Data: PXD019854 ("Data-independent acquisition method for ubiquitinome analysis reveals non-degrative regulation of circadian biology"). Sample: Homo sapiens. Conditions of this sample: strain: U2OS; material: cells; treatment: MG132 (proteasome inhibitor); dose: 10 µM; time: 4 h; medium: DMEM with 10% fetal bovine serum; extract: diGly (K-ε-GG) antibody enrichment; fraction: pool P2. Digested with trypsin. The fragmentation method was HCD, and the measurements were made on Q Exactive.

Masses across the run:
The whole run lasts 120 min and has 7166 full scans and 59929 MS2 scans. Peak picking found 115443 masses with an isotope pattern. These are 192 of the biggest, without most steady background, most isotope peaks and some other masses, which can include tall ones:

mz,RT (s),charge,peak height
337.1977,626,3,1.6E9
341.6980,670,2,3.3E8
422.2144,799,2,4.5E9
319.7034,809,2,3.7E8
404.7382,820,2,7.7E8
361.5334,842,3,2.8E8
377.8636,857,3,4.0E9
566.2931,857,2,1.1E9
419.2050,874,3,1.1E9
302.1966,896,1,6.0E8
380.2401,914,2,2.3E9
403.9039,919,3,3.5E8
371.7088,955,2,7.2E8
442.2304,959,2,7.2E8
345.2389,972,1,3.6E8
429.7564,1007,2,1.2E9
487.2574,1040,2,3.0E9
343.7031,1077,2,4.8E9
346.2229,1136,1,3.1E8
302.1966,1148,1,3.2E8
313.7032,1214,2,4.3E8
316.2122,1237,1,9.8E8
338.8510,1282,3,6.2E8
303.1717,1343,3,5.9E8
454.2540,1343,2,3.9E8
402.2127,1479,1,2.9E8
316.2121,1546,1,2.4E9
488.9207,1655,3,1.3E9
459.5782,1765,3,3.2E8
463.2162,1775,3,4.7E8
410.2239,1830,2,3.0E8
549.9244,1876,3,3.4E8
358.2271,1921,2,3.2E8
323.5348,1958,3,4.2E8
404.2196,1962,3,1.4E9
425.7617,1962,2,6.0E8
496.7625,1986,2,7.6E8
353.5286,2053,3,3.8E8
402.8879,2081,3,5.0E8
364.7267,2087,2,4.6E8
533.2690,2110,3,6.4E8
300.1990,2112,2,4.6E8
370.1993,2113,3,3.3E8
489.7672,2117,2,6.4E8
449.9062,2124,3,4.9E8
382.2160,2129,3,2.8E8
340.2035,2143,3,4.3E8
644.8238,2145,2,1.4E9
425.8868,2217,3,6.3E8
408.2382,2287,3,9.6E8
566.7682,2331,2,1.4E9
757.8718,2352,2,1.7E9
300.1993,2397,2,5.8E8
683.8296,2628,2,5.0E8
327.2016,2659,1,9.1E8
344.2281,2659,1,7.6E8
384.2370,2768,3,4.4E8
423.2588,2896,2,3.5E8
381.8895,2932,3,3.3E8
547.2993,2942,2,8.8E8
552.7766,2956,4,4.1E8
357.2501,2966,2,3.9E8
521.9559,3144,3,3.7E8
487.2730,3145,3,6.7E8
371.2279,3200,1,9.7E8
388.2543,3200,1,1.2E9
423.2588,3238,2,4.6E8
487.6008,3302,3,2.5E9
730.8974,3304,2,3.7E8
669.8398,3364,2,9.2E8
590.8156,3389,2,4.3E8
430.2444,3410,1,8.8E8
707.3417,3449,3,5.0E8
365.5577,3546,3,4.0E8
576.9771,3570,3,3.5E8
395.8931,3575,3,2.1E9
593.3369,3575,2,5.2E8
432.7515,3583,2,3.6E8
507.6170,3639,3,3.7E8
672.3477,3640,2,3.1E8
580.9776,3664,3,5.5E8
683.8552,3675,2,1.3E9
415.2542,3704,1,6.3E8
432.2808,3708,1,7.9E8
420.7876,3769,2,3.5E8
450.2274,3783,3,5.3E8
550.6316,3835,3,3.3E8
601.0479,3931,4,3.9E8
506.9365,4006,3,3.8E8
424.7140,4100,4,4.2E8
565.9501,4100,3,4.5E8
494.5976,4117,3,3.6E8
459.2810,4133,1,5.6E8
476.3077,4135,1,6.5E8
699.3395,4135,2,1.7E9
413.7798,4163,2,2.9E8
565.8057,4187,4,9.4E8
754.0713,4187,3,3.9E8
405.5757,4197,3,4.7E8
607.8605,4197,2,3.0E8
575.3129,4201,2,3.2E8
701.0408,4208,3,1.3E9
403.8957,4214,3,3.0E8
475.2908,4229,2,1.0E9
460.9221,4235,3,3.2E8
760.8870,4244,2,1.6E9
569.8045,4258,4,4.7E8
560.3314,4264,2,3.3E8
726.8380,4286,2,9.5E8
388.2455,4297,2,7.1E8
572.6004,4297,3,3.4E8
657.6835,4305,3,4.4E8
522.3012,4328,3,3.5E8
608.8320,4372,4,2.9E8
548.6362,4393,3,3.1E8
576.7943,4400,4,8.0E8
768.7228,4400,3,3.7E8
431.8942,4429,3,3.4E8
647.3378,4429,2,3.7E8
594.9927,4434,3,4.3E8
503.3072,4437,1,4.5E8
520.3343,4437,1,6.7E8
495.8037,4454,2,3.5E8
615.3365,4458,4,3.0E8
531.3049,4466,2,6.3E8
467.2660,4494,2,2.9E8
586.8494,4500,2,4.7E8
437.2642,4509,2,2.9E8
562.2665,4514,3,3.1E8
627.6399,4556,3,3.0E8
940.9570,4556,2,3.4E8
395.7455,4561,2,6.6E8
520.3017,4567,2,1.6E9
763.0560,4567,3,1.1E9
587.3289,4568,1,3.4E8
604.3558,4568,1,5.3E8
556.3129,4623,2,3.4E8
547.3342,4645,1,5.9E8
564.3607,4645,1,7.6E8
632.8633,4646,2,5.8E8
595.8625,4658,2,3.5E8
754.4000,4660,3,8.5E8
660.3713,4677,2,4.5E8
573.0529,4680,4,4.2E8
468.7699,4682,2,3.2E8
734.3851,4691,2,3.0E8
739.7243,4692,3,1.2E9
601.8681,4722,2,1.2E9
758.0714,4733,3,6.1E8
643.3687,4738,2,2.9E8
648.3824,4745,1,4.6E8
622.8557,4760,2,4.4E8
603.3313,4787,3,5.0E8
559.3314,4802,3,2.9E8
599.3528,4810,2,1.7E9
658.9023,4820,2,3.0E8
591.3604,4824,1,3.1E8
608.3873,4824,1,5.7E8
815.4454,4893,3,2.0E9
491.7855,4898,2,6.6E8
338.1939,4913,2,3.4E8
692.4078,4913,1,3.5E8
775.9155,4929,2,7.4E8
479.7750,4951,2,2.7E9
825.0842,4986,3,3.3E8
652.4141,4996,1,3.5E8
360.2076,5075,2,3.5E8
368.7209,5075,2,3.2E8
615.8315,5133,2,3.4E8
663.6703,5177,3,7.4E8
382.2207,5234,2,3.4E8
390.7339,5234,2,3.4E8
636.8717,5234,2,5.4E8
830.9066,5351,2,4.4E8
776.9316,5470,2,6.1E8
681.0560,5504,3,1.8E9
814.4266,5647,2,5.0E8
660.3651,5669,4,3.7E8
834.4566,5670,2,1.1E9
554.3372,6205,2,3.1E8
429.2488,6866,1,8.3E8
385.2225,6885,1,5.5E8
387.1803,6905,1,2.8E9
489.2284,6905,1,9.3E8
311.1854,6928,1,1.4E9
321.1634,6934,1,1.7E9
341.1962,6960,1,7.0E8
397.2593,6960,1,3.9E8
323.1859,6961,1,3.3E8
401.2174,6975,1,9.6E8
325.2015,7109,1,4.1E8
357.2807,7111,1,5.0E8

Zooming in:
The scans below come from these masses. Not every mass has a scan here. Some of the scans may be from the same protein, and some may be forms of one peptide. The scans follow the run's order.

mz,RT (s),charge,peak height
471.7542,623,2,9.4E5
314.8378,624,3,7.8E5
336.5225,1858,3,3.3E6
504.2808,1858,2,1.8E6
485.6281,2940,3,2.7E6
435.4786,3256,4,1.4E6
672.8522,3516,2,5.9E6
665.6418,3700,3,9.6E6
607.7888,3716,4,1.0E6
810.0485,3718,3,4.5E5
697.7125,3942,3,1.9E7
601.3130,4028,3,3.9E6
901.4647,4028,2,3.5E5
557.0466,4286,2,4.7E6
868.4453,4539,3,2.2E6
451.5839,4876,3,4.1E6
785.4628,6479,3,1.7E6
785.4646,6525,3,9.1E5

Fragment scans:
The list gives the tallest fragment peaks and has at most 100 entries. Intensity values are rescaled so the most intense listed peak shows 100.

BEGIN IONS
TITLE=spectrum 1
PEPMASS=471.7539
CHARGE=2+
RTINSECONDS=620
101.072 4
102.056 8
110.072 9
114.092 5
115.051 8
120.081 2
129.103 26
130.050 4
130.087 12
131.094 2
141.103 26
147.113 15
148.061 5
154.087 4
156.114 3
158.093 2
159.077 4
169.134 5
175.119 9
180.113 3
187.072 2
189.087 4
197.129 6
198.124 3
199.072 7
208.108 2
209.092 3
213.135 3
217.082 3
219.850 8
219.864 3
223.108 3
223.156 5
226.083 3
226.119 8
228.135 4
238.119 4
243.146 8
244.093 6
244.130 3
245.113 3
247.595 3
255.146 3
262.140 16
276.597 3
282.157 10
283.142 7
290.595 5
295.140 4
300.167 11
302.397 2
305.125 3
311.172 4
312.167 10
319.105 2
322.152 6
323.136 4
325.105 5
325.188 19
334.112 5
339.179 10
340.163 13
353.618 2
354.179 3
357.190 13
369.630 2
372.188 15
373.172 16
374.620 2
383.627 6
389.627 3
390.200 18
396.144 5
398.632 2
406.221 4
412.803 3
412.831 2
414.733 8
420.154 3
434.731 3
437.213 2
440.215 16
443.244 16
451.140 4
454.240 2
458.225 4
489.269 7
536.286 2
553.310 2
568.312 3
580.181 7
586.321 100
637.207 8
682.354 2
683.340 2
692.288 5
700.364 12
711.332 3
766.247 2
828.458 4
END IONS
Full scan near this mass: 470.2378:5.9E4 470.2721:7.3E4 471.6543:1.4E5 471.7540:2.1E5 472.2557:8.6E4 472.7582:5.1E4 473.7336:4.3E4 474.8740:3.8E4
Call: K(gg)NPVQDK 0.98
Peak assignments: 101.072 (imm Q) | 129.103 (y1-H2O) | 130.087 (y1-NH3) | 147.113 (y1) | 244.130 (y2-H2O) | 245.113 (y2-NH3) | 262.140 (y2) | 311.172 (NPV internal) | 325.188 (PVQ internal) | 339.179 (b2-H2O) | 340.163 (b2-NH3) | 357.190 (b2) | 372.188 (y3-H2O) | 373.172 (y3-NH3) | 390.200 (y3) | 437.213 (b3-NH3) | 440.215 (PVQD internal) | 454.240 (b3) | 489.269 (y4) | 536.286 (b4-NH3) | 553.310 (b4) | 568.312 (y5-H2O) | 586.321 (y5) | 682.354 (y6-H2O) | 683.340 (y6-NH3) | 700.364 (y6)

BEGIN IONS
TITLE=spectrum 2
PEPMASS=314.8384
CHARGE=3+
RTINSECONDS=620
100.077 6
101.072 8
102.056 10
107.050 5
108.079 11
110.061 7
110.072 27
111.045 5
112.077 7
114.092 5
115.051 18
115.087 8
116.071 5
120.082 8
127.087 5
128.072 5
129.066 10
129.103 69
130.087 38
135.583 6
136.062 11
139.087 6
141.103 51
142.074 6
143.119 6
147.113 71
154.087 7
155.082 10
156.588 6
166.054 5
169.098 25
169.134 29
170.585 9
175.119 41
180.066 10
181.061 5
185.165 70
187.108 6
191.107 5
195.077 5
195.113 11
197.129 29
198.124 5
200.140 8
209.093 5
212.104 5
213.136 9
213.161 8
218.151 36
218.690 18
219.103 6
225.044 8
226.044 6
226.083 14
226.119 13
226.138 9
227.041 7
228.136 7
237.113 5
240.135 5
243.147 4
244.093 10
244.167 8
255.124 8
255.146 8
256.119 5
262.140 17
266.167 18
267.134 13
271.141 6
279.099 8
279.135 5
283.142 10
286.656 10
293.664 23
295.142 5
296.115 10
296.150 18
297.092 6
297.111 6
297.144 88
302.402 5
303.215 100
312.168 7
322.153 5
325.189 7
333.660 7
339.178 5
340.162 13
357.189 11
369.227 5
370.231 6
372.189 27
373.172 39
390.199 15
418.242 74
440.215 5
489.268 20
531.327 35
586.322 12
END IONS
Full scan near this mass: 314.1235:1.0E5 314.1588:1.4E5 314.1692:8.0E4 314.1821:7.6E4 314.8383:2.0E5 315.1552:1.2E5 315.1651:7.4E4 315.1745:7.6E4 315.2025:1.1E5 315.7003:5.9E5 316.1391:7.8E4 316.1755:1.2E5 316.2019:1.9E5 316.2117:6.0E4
Same neutral mass as scan 1, at another charge and at about the same time. Recurring here: that scan's b2, y1, y2, y3, y4 and y5.
Call: K(gg)NPVQDK 0.95
Peak assignments: 101.072 (imm Q) | 129.103 (y1-H2O) | 130.087 (y1-NH3) | 147.113 (y1) | 170.585 (b2-NH3²⁺) | 262.140 (y2) | 293.664 (y5²⁺) | 339.178 (b2-H2O) | 340.162 (b2-NH3) | 357.189 (b2) | 372.189 (y3-H2O) | 373.172 (y3-NH3) | 390.199 (y3) | 489.268 (y4) | 586.322 (y5)

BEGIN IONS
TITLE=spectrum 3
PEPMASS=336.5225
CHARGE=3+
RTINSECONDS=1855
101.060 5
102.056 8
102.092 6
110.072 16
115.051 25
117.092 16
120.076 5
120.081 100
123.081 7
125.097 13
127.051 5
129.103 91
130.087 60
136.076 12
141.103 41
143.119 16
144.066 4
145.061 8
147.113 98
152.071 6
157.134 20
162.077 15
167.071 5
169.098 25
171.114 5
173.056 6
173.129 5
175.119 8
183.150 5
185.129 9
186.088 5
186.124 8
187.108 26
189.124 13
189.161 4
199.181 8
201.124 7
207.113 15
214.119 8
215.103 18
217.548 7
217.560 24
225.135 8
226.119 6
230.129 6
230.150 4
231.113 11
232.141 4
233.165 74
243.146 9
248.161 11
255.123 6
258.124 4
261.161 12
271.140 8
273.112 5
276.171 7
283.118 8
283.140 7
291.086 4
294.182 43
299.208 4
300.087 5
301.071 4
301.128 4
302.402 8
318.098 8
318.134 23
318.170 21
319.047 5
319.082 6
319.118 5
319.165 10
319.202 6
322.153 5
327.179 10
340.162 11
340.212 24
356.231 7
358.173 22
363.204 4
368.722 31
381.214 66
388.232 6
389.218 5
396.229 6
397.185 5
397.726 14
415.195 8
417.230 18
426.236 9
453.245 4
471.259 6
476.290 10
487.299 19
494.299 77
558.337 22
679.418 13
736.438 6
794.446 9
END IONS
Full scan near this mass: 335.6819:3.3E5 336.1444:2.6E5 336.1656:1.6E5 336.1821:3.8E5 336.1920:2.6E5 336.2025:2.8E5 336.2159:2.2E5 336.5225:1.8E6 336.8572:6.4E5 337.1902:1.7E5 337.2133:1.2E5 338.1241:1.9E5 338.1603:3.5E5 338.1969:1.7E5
Call: VDGK(gg)LSFK 0.99
Peak assignments: 120.081 (imm F) | 129.103 (y1-H2O) | 130.087 (y1-NH3) | 147.113 (y1) | 187.108 (a2) | 215.103 (b2) | 276.171 (y2-H2O) | 294.182 (y2) | 363.204 (y3-H2O) | 368.722 (y5²⁺) | 381.214 (y3) | 388.232 (y6-H2O²⁺) | 415.195 (DGK(gg) internal) | 476.290 (y4-H2O) | 494.299 (y4) | 736.438 (y5)

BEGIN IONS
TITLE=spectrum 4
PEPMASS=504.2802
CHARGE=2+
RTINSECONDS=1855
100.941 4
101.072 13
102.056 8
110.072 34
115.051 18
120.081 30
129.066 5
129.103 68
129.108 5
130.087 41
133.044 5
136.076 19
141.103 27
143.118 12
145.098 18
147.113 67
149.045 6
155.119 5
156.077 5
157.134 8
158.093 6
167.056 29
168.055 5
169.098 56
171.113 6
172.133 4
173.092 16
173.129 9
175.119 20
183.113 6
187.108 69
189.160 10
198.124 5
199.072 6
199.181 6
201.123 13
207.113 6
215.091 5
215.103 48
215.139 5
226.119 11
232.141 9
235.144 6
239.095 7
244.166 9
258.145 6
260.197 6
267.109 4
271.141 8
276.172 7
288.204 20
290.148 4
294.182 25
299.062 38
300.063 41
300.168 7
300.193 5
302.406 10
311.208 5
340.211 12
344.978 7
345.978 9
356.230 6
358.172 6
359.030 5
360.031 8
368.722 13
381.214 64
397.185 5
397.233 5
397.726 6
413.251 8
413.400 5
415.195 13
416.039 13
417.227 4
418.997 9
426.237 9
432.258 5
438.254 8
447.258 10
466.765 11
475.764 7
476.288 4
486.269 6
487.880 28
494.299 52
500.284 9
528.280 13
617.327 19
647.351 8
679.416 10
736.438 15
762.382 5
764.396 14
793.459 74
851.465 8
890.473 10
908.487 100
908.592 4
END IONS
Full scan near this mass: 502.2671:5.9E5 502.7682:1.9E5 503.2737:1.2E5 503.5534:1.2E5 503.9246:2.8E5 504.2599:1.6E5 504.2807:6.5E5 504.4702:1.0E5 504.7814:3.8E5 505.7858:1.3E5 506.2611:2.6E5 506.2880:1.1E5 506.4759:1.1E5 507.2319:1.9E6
Same neutral mass as scan 3, at another charge and at about the same time. The peaks in common include scan 3's b2, y1, y2, y3, y4, y5 and y5²⁺.
Call: VDGK(gg)LSFK 0.99
Peak assignments: 120.081 (imm F) | 129.103 (y1-H2O) | 130.087 (y1-NH3) | 147.113 (y1) | 187.108 (a2) | 215.103 (b2) | 276.172 (y2-H2O) | 294.182 (y2) | 368.722 (y5²⁺) | 381.214 (y3) | 397.233 (y6²⁺) | 413.251 (GK(gg)L internal) | 415.195 (DGK(gg) internal) | 476.288 (y4-H2O) | 494.299 (y4) | 500.284 (GK(gg)LS internal) | 528.280 (DGK(gg)L internal) | 736.438 (y5) | 793.459 (y6) | 890.473 (y7-H2O) | 908.487 (y7)

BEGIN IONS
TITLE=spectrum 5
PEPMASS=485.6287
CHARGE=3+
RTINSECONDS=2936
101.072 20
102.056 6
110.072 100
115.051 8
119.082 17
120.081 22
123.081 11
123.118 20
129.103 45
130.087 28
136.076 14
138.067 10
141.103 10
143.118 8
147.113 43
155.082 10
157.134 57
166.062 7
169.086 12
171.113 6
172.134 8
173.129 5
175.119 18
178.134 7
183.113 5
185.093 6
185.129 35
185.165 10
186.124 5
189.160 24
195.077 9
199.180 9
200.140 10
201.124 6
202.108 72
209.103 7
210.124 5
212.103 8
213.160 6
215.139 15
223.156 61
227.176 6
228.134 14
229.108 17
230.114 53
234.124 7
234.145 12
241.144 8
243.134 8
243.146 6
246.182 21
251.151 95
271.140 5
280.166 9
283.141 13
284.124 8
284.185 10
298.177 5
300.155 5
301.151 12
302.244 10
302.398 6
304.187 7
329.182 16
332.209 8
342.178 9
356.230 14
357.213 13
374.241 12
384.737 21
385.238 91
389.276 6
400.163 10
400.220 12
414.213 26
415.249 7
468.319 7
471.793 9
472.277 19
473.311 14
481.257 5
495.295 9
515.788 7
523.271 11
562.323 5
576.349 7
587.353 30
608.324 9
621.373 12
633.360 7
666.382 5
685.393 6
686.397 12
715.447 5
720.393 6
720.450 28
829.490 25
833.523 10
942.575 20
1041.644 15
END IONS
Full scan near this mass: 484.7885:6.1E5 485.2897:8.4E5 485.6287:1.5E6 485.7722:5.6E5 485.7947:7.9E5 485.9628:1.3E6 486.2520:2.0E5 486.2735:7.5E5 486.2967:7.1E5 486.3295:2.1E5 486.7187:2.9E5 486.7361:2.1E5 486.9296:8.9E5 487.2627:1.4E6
Call: LATQVIK(gg)NVQVK 0.99
Peak assignments: 101.072 (imm Q) | 129.103 (y1-H2O) | 130.087 (y1-NH3) | 147.113 (y1) | 157.134 (a2) | 185.129 (b2) | 246.182 (y2) | 283.141 (ATQ-H2O internal) | 301.151 (ATQ internal) | 329.182 (TQV internal) | 342.178 (NVQ internal) | 356.230 (y3-H2O) | 357.213 (y3-NH3) | 374.241 (y3) | 400.220 (ATQV internal) | 415.249 (y6²⁺) | 471.793 (y7²⁺) | 473.311 (y4) | 495.295 (b5-H2O) | 587.353 (y5) | 829.490 (y6) | 942.575 (y7) | 1041.644 (y8)

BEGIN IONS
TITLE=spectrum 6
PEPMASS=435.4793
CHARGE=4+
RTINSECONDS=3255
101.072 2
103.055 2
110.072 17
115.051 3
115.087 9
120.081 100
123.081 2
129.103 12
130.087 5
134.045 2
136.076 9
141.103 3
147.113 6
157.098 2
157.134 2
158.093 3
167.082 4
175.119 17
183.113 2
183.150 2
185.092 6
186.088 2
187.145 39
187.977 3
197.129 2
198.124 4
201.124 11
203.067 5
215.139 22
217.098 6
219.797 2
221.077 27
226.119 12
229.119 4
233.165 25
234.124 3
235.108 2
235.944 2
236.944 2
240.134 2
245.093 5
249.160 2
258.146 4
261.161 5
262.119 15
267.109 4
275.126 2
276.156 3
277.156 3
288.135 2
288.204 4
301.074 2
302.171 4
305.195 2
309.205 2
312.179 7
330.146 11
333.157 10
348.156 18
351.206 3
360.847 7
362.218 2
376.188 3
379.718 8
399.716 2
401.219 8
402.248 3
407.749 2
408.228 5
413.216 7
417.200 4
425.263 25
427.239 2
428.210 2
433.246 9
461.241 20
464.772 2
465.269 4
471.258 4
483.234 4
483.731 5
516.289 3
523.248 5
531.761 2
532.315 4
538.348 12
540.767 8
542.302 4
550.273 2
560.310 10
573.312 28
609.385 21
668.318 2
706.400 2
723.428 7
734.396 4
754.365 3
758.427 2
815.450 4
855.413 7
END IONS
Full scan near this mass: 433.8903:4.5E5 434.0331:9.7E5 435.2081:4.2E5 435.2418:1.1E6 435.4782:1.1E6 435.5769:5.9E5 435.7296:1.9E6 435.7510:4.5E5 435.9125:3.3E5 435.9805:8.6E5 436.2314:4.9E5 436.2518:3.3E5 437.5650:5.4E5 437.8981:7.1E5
Call: PSYLVVPQTGFHHEK 0.99
Peak assignments: 101.072 (imm Q) | 110.072 (imm H) | 120.081 (imm F) | 129.103 (y1-H2O) | 130.087 (y1-NH3) | 136.076 (imm Y) | 147.113 (y1) | 157.098 (a2) | 167.082 (b2-H2O) | 185.092 (b2) | 258.146 (y2-H2O) | 276.156 (y2) | 330.146 (b3-H2O) | 348.156 (b3) | 360.847 (y9³⁺) | 413.216 (y3) | 428.210 (y7²⁺) | 433.246 (a4) | 461.241 (b4) | 483.234 (y8-H2O²⁺) | 483.731 (y8-NH3²⁺) | 531.761 (y9-H2O²⁺) | 532.315 (a5) | 540.767 (y9²⁺) | 542.302 (b5-H2O) | 550.273 (y4) | 560.310 (b5) | 668.318 (PQTGFH internal) | 754.365 (y6) | 855.413 (y7)

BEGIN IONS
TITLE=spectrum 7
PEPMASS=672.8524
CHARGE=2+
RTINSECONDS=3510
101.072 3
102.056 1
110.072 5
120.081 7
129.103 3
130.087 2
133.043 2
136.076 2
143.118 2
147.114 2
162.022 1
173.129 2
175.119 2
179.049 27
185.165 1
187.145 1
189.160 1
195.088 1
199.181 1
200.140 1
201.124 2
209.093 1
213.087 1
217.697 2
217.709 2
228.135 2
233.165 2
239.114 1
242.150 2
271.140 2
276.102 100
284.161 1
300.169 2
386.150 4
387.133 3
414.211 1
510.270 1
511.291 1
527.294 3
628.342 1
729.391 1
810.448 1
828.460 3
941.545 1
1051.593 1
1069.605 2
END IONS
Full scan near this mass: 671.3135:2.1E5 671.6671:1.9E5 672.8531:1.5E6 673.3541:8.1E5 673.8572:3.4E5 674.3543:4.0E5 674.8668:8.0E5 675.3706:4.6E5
Call: GK(gg)NITTVLQPC(cam) 0.99
Peak assignments: 101.072 (imm Q) | 133.043 (imm C(cam)) | 173.129 (TV-CO internal) | 179.049 (y1) | 200.140 (NI-CO internal) | 201.124 (TV internal) | 228.135 (NI internal) | 242.150 (LQ internal) | 276.102 (y2) | 300.169 (b2) | 386.150 (y3-H2O) | 387.133 (y3-NH3) | 414.211 (b3) | 510.270 (b4-NH3) | 527.294 (b4) | 628.342 (b5) | 729.391 (b6) | 810.448 (b7-H2O) | 828.460 (b7) | 941.545 (b8) | 1051.593 (b9-H2O) | 1069.605 (b9)

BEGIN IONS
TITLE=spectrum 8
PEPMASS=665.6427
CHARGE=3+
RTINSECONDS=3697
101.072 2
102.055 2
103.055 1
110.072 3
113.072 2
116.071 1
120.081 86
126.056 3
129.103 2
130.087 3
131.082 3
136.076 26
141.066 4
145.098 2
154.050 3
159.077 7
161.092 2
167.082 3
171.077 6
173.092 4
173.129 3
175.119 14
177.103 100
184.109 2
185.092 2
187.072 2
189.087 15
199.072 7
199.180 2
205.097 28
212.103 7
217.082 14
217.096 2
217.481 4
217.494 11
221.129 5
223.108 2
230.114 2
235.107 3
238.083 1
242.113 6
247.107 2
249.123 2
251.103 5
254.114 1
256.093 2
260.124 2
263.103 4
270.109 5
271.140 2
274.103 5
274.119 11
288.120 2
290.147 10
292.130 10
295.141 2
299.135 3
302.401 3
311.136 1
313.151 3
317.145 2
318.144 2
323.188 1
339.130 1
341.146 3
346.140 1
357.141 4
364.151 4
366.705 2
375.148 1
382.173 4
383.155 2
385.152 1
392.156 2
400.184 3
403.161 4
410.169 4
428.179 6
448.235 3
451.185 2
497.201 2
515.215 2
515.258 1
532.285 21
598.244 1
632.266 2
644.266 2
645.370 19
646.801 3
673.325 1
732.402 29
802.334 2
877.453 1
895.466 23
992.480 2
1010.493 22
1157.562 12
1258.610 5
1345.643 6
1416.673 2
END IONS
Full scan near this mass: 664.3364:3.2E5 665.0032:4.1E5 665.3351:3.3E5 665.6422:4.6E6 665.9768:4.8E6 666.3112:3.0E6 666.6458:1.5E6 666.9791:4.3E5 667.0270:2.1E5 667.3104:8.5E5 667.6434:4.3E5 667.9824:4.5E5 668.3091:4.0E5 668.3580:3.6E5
Call: GFSEGTASTFDYSLK(gg)DR 0.99
Peak assignments: 102.055 (imm E) | 120.081 (imm F) | 131.082 (GT-CO internal) | 136.076 (imm Y) | 141.066 (GT-H2O internal) | 145.098 (TA-CO internal) | 159.077 (GT internal) | 161.092 (ST-CO internal) | 171.077 (ST-H2O internal) | 173.092 (TA internal) | 175.119 (y1) | 177.103 (a2) | 187.072 (EG internal) | 189.087 (ST internal) | 199.072 (SE-H2O internal) | 205.097 (b2) | 212.103 (GTA-H2O internal) | 217.082 (SE internal) | 217.096 (FS-H2O internal) | 221.129 (TF-CO internal) | 223.108 (YS-CO internal) | 230.114 (GTA internal) | 235.107 (FS internal) | 242.113 (TAS-H2O internal) | 249.123 (TF internal) | 251.103 (YS internal) | 256.093 (SEG-H2O internal) | 260.124 (TAS internal) | 263.103 (FD internal) | 270.109 (EGT-H2O internal) | 274.103 (SEG internal) | 274.119 (b3-H2O) | 288.120 (EGT internal) | 290.147 (y2) | 292.130 (b3) | 317.145 (GTAS internal) | 323.188 (y4²⁺) | 346.140 (FSE-H2O internal) | 364.151 (FSE internal) | 366.705 (y5²⁺) | 403.161 (b4-H2O) | 448.235 (y6²⁺) | 451.185 (STFD internal) | 515.258 (y3-NH3) | 532.285 (y3) | 632.266 (b7-H2O) | 645.370 (y4) | 673.325 (y10²⁺) | 732.402 (y5) | 877.453 (y6-H2O) | 895.466 (y6) | 992.480 (y7-H2O) | 1010.493 (y7) | 1157.562 (y8) | 1258.610 (y9) | 1345.643 (y10) | 1416.673 (y11)

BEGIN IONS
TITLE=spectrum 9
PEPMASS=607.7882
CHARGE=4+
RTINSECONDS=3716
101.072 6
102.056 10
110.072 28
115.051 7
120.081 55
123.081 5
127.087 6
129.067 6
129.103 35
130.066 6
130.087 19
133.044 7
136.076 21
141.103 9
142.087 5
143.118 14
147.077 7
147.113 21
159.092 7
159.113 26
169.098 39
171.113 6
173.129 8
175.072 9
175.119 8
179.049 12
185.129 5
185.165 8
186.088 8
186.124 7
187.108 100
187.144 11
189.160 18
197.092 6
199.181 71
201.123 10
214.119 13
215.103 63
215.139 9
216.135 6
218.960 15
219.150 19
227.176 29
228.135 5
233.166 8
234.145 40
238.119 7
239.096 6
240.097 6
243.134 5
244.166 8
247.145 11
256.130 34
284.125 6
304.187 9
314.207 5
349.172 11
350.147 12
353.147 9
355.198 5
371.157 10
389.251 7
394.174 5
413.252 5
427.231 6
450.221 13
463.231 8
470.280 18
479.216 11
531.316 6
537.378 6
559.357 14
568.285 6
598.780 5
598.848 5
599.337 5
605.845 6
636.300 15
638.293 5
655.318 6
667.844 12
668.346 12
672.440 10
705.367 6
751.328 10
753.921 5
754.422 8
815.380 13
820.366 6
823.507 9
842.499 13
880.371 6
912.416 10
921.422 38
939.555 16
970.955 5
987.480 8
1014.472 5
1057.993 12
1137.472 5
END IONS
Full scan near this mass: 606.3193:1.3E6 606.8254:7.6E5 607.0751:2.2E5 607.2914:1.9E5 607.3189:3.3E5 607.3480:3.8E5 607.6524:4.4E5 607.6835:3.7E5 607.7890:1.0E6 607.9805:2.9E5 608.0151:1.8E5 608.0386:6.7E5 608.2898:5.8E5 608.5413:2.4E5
Call: VDVSSVPDHLK(gg)EQEDWTDSK 0.99
Peak assignments: 101.072 (imm Q) | 102.056 (imm E) | 110.072 (imm H) | 129.103 (y1-H2O) | 130.087 (y1-NH3) | 147.113 (y1) | 159.092 (imm W) | 187.108 (a2) | 197.092 (b2-H2O) | 215.103 (b2) | 216.135 (y2-H2O) | 234.145 (y2) | 349.172 (y3) | 350.147 (PDH internal) | 450.221 (y4) | 463.231 (PDHL internal) | 636.300 (y5) | 705.367 (PDHLK(gg) internal) | 751.328 (y6) | 815.380 (y12²⁺) | 880.371 (y7) | 912.416 (y14-H2O²⁺) | 921.422 (y14²⁺) | 970.955 (y15²⁺) | 1014.472 (y16²⁺) | 1057.993 (y17²⁺) | 1137.472 (y9)

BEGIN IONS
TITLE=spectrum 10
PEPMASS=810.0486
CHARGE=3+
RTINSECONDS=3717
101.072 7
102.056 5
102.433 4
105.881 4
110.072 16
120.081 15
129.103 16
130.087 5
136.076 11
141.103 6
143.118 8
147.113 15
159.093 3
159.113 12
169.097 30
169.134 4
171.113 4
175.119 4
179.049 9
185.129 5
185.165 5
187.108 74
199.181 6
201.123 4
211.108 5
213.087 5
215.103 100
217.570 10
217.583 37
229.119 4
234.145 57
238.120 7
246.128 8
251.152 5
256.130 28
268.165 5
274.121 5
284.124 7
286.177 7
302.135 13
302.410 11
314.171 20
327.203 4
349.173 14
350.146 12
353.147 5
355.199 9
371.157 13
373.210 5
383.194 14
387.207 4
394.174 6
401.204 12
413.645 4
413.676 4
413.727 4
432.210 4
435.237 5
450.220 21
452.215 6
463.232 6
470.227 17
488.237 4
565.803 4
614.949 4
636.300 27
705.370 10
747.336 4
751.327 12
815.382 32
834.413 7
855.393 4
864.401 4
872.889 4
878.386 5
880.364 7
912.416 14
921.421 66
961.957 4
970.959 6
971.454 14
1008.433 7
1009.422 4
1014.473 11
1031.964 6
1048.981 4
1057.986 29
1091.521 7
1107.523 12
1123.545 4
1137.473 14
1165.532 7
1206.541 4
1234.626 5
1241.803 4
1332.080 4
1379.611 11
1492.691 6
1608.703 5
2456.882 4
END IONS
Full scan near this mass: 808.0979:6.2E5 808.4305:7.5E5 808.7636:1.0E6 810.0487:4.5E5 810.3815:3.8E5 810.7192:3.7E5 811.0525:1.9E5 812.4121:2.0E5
Same neutral mass as scan 9, in a different charge state and at about the same time. The peaks in common include scan 9's y6, y7, y9, y12²⁺, y14²⁺, y15²⁺, y16²⁺ and y17²⁺.
Call: VDVSSVPDHLK(gg)EQEDWTDSK 0.99
Peak assignments: 101.072 (imm Q) | 102.056 (imm E) | 110.072 (imm H) | 129.103 (y1-H2O) | 130.087 (y1-NH3) | 147.113 (y1) | 159.093 (imm W) | 187.108 (a2) | 213.087 (PD internal) | 215.103 (b2) | 234.145 (y2) | 251.152 (HL internal) | 284.124 (DVS-H2O internal) | 286.177 (a3) | 302.135 (DVS internal) | 314.171 (b3) | 349.173 (y3) | 350.146 (PDH internal) | 373.210 (a4) | 383.194 (b4-H2O) | 401.204 (b4) | 432.210 (y4-H2O) | 450.220 (y4) | 463.232 (PDHL internal) | 470.227 (b5-H2O) | 488.237 (b5) | 636.300 (y5) | 705.370 (PDHLK(gg) internal) | 751.327 (y6) | 815.382 (y12²⁺) | 834.413 (PDHLK(gg)E internal) | 872.889 (y13²⁺) | 880.364 (y7) | 912.416 (y14-H2O²⁺) | 921.421 (y14²⁺) | 961.957 (y15-H2O²⁺) | 970.959 (y15²⁺) | 1008.433 (y8) | 1014.473 (y16²⁺) | 1048.981 (y17-H2O²⁺) | 1057.986 (y17²⁺) | 1107.523 (y18²⁺) | 1137.473 (y9) | 1379.611 (y10) | 1492.691 (y11)

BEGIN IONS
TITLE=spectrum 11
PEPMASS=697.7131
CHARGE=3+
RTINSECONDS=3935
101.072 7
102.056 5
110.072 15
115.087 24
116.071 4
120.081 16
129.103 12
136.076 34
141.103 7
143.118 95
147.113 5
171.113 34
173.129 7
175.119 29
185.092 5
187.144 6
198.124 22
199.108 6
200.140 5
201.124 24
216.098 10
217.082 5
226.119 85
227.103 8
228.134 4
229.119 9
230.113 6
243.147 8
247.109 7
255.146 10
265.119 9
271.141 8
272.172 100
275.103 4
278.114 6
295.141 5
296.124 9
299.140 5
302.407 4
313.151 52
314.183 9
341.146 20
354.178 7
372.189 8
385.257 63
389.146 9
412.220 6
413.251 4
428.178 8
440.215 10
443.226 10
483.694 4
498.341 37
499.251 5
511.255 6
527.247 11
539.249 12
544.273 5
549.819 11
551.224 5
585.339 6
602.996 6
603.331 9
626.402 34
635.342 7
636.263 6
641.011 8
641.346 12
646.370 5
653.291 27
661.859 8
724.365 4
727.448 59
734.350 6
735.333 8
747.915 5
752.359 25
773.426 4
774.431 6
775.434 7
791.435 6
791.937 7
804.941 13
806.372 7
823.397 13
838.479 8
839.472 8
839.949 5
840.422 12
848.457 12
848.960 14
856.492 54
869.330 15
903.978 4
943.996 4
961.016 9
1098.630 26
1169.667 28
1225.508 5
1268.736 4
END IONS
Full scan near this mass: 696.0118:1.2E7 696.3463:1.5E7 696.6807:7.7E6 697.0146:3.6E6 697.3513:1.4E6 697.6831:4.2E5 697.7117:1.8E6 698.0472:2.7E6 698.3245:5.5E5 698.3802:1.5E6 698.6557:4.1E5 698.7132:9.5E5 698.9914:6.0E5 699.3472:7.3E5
Call: AVPQSPENVAK(gg)ETQILPR 0.99
Peak assignments: 101.072 (imm Q) | 102.056 (imm E) | 143.118 (a2) | 171.113 (b2) | 175.119 (y1) | 185.092 (SP internal) | 198.124 (PQ-CO internal) | 199.108 (PE-CO internal) | 216.098 (QS internal) | 226.119 (PQ internal) | 227.103 (PE internal) | 230.113 (TQ internal) | 255.146 (y2-NH3) | 272.172 (y2) | 295.141 (PQS-H2O internal) | 313.151 (PQS internal) | 314.183 (AK(gg) internal) | 341.146 (PEN internal) | 354.178 (K(gg)E-H2O internal) | 372.189 (K(gg)E internal) | 385.257 (y3) | 412.220 (VPQS internal) | 413.251 (VAK(gg) internal) | 428.178 (SPEN internal) | 440.215 (PENV internal) | 443.226 (AK(gg)E internal) | 498.341 (y4) | 511.255 (PENVA internal) | 539.249 (PQSPE internal) | 544.273 (AK(gg)ET internal) | 549.819 (y8²⁺) | 585.339 (y9²⁺) | 626.402 (y5) | 641.011 (y16³⁺) | 641.346 (y16³⁺+i) | 653.291 (PQSPEN internal) | 724.365 (b13-H2O²⁺) | 727.448 (y6) | 804.941 (y13²⁺) | 806.372 (b8-NH3) | 823.397 (b8) | 838.479 (y7-H2O) | 839.472 (y7-NH3) | 839.949 (y14-NH3²⁺) | 848.457 (y14²⁺) | 848.960 (y14²⁺+i) | 856.492 (y7) | 903.978 (y15-NH3²⁺) | 961.016 (y16²⁺) | 1098.630 (y8) | 1169.667 (y9) | 1268.736 (y10)

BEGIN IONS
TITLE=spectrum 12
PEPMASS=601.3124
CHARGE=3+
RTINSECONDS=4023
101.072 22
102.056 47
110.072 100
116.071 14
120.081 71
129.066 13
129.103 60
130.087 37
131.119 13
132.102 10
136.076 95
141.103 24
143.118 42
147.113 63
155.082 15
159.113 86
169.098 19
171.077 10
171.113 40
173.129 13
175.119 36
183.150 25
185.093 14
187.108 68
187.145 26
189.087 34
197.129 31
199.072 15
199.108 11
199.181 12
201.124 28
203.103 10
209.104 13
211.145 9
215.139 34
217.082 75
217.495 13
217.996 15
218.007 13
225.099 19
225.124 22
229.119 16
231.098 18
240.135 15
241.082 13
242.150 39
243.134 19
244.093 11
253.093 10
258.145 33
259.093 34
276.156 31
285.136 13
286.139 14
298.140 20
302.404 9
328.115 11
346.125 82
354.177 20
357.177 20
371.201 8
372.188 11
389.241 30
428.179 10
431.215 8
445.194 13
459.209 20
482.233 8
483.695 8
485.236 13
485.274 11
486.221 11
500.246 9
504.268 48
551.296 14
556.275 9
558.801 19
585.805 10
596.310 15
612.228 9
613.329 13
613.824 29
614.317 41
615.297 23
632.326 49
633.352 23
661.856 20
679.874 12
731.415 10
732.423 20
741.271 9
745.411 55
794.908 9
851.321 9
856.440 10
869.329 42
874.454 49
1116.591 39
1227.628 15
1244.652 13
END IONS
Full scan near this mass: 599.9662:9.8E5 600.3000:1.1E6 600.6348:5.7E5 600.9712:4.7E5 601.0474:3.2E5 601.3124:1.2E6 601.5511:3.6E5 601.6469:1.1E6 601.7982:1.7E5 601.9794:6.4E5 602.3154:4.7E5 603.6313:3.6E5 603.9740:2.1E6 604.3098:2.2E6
Call: VSEEIQK(gg)EIQDLEK 0.99
Peak assignments: 101.072 (imm Q) | 102.056 (imm E) | 129.103 (y1-H2O) | 130.087 (y1-NH3) | 147.113 (y1) | 159.113 (a2) | 169.098 (b2-H2O) | 187.108 (b2) | 258.145 (y2-H2O) | 276.156 (y2) | 298.140 (b3-H2O) | 328.115 (SEE-H2O internal) | 346.125 (SEE internal) | 357.177 (IQD internal) | 389.241 (y3) | 445.194 (b4) | 459.209 (SEEI internal) | 485.274 (K(gg)EI internal) | 486.221 (EIQD internal) | 500.246 (QK(gg)E internal) | 504.268 (y4) | 558.801 (y8²⁺) | 585.805 (b9²⁺) | 613.329 (EIQK(gg) internal) | 613.824 (y9-H2O²⁺) | 614.317 (y5-H2O) | 615.297 (y5-NH3) | 632.326 (y5) | 745.411 (y6) | 856.440 (y7-H2O) | 874.454 (y7) | 1116.591 (y8) | 1227.628 (y9-NH3) | 1244.652 (y9)

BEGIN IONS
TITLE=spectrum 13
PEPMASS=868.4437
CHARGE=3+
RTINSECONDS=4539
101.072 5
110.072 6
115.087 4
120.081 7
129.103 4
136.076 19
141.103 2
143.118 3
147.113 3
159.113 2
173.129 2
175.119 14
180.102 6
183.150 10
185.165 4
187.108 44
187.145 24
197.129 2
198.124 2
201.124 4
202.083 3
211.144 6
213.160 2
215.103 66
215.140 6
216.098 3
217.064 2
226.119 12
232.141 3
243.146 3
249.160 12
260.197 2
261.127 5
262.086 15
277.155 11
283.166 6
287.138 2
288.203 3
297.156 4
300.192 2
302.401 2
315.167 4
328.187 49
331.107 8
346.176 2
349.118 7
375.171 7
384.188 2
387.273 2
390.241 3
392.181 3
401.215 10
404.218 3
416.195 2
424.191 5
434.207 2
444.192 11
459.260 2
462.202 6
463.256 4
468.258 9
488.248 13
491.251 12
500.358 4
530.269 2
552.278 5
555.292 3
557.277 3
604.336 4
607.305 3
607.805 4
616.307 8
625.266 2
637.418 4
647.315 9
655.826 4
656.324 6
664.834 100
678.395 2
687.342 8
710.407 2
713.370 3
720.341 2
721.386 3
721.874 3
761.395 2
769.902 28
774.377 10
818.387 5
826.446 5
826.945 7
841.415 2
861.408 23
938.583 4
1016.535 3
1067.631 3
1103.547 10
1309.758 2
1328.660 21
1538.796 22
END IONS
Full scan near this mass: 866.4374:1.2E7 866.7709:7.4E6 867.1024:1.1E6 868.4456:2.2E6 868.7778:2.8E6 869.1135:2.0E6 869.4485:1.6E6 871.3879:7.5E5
Call: DVLYLM(ox)NSIPLPQK(gg)SSAQSPER 0.99
Peak assignments: 101.072 (imm Q) | 136.076 (imm Y) | 173.129 (SI-CO internal) | 175.119 (y1) | 183.150 (IP-CO internal) | 185.165 (VL-CO internal) | 187.108 (a2) | 198.124 (PQ-CO internal) | 201.124 (SI internal) | 202.083 (NS internal) | 211.144 (IP internal) | 213.160 (VL internal) | 215.103 (b2) | 216.098 (QS internal) | 226.119 (PQ internal) | 249.160 (LY-CO internal) | 261.127 (LM(ox) internal) | 262.086 (M(ox)N internal) | 277.155 (LY internal) | 287.138 (y2-NH3) | 297.156 (NSI-H2O internal) | 300.192 (a3) | 315.167 (NSI internal) | 328.187 (b3) | 331.107 (M(ox)NS-H2O internal) | 349.118 (M(ox)NS internal) | 375.171 (LM(ox)N internal) | 384.188 (y3-NH3) | 390.241 (LYL internal) | 401.215 (y3) | 424.191 (YLM(ox) internal) | 462.202 (LM(ox)NS internal) | 463.256 (a4) | 468.258 (PQK(gg) internal) | 488.248 (y4) | 491.251 (b4) | 552.278 (y9²⁺) | 555.292 (PQK(gg)S internal) | 604.336 (b5) | 607.305 (y10-H2O²⁺) | 607.805 (y10-H2O²⁺+i) | 616.307 (y5) | 655.826 (y11-H2O²⁺) | 656.324 (y11-NH3²⁺) | 664.834 (y11²⁺) | 678.395 (PLPQK(gg) internal) | 687.342 (y6) | 761.395 (y13-NH3²⁺) | 769.902 (y13²⁺) | 774.377 (y7) | 826.446 (y14²⁺) | 826.945 (y14²⁺+i) | 861.408 (y8) | 1103.547 (y9) | 1328.660 (y11) | 1538.796 (y13)

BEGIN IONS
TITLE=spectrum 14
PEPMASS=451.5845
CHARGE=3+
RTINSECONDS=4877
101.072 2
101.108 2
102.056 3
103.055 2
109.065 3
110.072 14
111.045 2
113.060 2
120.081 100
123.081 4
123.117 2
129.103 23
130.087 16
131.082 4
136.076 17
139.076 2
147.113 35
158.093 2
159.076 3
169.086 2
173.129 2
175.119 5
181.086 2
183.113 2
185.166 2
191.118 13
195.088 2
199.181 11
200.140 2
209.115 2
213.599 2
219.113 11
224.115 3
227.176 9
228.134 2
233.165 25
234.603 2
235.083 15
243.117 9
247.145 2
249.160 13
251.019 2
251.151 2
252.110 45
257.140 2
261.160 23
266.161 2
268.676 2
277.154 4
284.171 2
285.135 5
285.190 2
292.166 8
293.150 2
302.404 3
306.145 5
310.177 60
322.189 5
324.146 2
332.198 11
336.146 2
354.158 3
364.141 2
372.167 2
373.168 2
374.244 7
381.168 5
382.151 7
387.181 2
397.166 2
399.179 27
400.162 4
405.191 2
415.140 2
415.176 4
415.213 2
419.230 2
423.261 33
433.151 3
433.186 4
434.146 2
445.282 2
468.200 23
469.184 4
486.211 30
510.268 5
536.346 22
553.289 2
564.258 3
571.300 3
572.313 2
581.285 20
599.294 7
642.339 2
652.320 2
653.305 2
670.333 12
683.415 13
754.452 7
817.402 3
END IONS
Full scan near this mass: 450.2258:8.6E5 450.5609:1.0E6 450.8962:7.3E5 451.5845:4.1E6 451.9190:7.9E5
Call: NHFSIAFIIYK 0.99
Peak assignments: 101.108 (imm K) | 110.072 (imm H) | 120.081 (imm F) | 129.103 (y1-H2O) | 130.087 (y1-NH3) | 136.076 (imm Y) | 147.113 (y1) | 191.118 (AF-CO internal) | 199.181 (II-CO internal) | 219.113 (AF internal) | 224.115 (a2) | 227.176 (II internal) | 233.165 (FI-CO internal) | 234.603 (b4-H2O²⁺) | 235.083 (b2-NH3) | 249.160 (IY-CO internal) | 252.110 (b2) | 257.140 (HF-CO internal) | 261.160 (FI internal) | 268.676 (y4²⁺) | 277.154 (IY internal) | 285.135 (HF internal) | 292.166 (y2-H2O) | 293.150 (y2-NH3) | 310.177 (y2) | 332.198 (IAF internal) | 354.158 (HFS-H2O internal) | 372.167 (HFS internal) | 374.244 (FII internal) | 381.168 (b3-H2O) | 382.151 (b3-NH3) | 399.179 (b3) | 419.230 (FSIA internal) | 423.261 (y3) | 445.282 (IAFI internal) | 468.200 (b4-H2O) | 469.184 (b4-NH3) | 486.211 (b4) | 536.346 (y4) | 571.300 (a5) | 581.285 (b5-H2O) | 599.294 (b5) | 642.339 (a6) | 652.320 (b6-H2O) | 653.305 (b6-NH3) | 670.333 (b6) | 683.415 (y5) | 754.452 (y6) | 817.402 (b7)

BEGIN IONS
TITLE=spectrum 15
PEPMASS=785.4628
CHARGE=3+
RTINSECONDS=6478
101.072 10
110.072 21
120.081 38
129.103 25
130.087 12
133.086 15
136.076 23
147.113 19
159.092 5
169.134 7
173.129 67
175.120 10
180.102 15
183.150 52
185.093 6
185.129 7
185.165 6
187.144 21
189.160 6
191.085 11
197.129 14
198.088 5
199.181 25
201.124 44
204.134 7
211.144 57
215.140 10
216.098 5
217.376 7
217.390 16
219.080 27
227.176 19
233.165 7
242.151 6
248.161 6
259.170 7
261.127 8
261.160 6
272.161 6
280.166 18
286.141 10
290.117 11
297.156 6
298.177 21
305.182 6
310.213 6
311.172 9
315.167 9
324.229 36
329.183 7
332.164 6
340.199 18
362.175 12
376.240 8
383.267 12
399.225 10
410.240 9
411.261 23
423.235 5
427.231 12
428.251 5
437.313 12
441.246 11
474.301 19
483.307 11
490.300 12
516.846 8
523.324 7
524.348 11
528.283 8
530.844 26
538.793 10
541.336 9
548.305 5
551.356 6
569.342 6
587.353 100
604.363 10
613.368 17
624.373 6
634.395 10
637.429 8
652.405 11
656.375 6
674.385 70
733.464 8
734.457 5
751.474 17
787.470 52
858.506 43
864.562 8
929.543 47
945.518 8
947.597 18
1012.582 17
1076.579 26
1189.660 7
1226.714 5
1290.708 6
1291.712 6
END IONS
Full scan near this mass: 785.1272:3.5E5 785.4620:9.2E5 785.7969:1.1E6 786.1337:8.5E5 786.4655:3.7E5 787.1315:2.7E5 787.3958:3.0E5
Call: ISPIILNTVLTIM(ox)AALSPK(gg)TK 0.98
Peak assignments: 129.103 (y1-H2O) | 130.087 (y1-NH3) | 147.113 (y1) | 173.129 (a2) | 183.150 (PI-CO internal) | 185.093 (SP internal) | 185.129 (AL internal) | 187.144 (LT-CO internal) | 191.085 (M(ox)A-CO internal) | 197.129 (LT-H2O internal) | 198.088 (NT-H2O internal) | 199.181 (II-CO internal) | 201.124 (b2) | 211.144 (PI internal) | 215.140 (LT internal) | 216.098 (NT internal) | 219.080 (M(ox)A internal) | 227.176 (II internal) | 248.161 (y2) | 261.127 (IM(ox) internal) | 272.161 (ALS internal) | 280.166 (b3-H2O) | 290.117 (M(ox)AA internal) | 297.156 (NTV-H2O internal) | 298.177 (b3) | 315.167 (NTV internal) | 324.229 (PII internal) | 329.183 (y5-NH3²⁺) | 332.164 (IM(ox)A internal) | 340.199 (PK(gg) internal) | 362.175 (TIM(ox) internal) | 383.267 (a4) | 411.261 (b4) | 423.235 (PK(gg)T-H2O internal) | 427.231 (SPK(gg) internal) | 428.251 (LNTV internal) | 437.313 (PIIL internal) | 441.246 (PK(gg)T internal) | 490.300 (y3) | 524.348 (b5) | 528.283 (SPK(gg)T internal) | 538.793 (y9²⁺) | 551.356 (PIILN internal) | 569.342 (y4-H2O) | 587.353 (y4) | 637.429 (b6) | 652.405 (PIILNT internal) | 656.375 (y5-H2O) | 674.385 (y5) | 733.464 (b7-H2O) | 751.474 (b7) | 787.470 (y6) | 858.506 (y7) | 929.543 (y8) | 1012.582 (y9-CH4SO) | 1076.579 (y9) | 1189.660 (y10) | 1226.714 (y11-CH4SO) | 1290.708 (y11) | 1291.712 (y11+i)

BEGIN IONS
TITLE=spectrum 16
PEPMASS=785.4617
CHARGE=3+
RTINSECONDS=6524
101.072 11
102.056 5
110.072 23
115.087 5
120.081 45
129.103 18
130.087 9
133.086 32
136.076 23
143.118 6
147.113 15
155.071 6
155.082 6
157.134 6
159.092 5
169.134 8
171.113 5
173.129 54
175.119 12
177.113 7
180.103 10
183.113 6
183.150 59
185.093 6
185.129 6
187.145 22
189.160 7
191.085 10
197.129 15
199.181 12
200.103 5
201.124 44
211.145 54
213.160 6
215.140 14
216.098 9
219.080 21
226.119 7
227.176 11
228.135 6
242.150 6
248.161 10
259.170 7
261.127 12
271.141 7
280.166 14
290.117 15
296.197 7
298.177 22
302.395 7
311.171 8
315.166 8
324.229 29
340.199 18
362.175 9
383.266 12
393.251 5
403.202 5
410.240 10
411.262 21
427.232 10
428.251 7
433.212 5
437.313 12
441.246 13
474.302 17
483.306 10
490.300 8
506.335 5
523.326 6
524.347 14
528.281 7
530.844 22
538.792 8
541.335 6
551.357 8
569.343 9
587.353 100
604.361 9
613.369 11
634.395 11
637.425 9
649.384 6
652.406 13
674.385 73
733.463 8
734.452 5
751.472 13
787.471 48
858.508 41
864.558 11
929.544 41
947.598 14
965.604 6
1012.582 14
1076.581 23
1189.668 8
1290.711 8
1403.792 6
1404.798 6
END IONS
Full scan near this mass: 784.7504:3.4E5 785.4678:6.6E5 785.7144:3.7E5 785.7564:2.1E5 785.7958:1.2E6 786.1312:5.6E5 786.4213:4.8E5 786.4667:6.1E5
Same precursor as scan 15. Shared peaks include that scan's y5, y6, y7, y8, y9, y9²⁺, y10 and y11.
Call: ISPIILNTVLTIM(ox)AALSPK(gg)TK 0.99
Peak assignments: 129.103 (y1-H2O) | 130.087 (y1-NH3) | 147.113 (y1) | 157.134 (AL-CO internal) | 173.129 (a2) | 183.113 (b2-H2O) | 183.150 (PI-CO internal) | 185.093 (SP internal) | 185.129 (AL internal) | 187.145 (LT-CO internal) | 191.085 (M(ox)A-CO internal) | 197.129 (LT-H2O internal) | 199.181 (II-CO internal) | 201.124 (b2) | 211.145 (PI internal) | 213.160 (VL internal) | 215.140 (LT internal) | 216.098 (NT internal) | 219.080 (M(ox)A internal) | 227.176 (II internal) | 228.135 (LN internal) | 248.161 (y2) | 261.127 (IM(ox) internal) | 280.166 (b3-H2O) | 290.117 (M(ox)AA internal) | 298.177 (b3) | 315.166 (NTV internal) | 324.229 (PII internal) | 340.199 (PK(gg) internal) | 362.175 (TIM(ox) internal) | 383.266 (a4) | 393.251 (b4-H2O) | 403.202 (IM(ox)AA internal) | 411.262 (b4) | 427.232 (SPK(gg) internal) | 428.251 (LNTV internal) | 433.212 (TIM(ox)A internal) | 437.313 (PIIL internal) | 441.246 (PK(gg)T internal) | 490.300 (y3) | 506.335 (b5-H2O) | 524.347 (b5) | 528.281 (SPK(gg)T internal) | 538.792 (y9²⁺) | 551.357 (PIILN internal) | 569.343 (y4-H2O) | 587.353 (y4) | 637.425 (b6) | 652.406 (PIILNT internal) | 674.385 (y5) | 733.463 (b7-H2O) | 734.452 (b7-NH3) | 751.472 (b7) | 787.471 (y6) | 858.508 (y7) | 929.544 (y8) | 1012.582 (y9-CH4SO) | 1076.581 (y9) | 1189.668 (y10) | 1290.711 (y11) | 1403.792 (y12) | 1404.798 (y12+i)

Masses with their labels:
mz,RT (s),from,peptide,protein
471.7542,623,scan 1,K(gg)NPVQDK,VPS13C
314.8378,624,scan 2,K(gg)NPVQDK,VPS13C
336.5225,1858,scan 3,VDGK(gg)LSFK,VPS13C
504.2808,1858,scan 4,VDGK(gg)LSFK,VPS13C
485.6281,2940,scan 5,LATQVIK(gg)NVQVK,VPS13C
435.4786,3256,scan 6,PSYLVVPQTGFHHEK,VPS13C
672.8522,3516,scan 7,GK(gg)NITTVLQPC(cam),VPS13C
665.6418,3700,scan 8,GFSEGTASTFDYSLK(gg)DR,VPS13C
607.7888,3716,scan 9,VDVSSVPDHLK(gg)EQEDWTDSK,VPS13C
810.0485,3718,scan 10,VDVSSVPDHLK(gg)EQEDWTDSK,VPS13C
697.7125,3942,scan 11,AVPQSPENVAK(gg)ETQILPR,VPS13C
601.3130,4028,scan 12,VSEEIQK(gg)EIQDLEK,VPS13C
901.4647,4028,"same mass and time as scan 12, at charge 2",VSEEIQK(gg)EIQDLEK,VPS13C
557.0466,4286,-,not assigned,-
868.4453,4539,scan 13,DVLYLM(ox)NSIPLPQK(gg)SSAQSPER,VPS13C
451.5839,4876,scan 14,NHFSIAFIIYK,VPS13C
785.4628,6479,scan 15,ISPIILNTVLTIM(ox)AALSPK(gg)TK,VPS13C
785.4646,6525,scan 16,ISPIILNTVLTIM(ox)AALSPK(gg)TK,VPS13C

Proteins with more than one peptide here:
- Scans 1, 2, 3, 4, 5, 6, 7, 8, 9, 10, 11, 12, 13, 14, 15 and 16: 12 peptides of Intermembrane lipid transfer protein VPS13C (VPS13C, Q709C8). These scans cover residues 186-197, 421-434, 696-710, 824-845, 1692-1699, 1908-1927, 2067-2084, 2167-2177, 2204-2224, 2357-2363, 2405-2421 and 2549-2559 of its 3753 residues.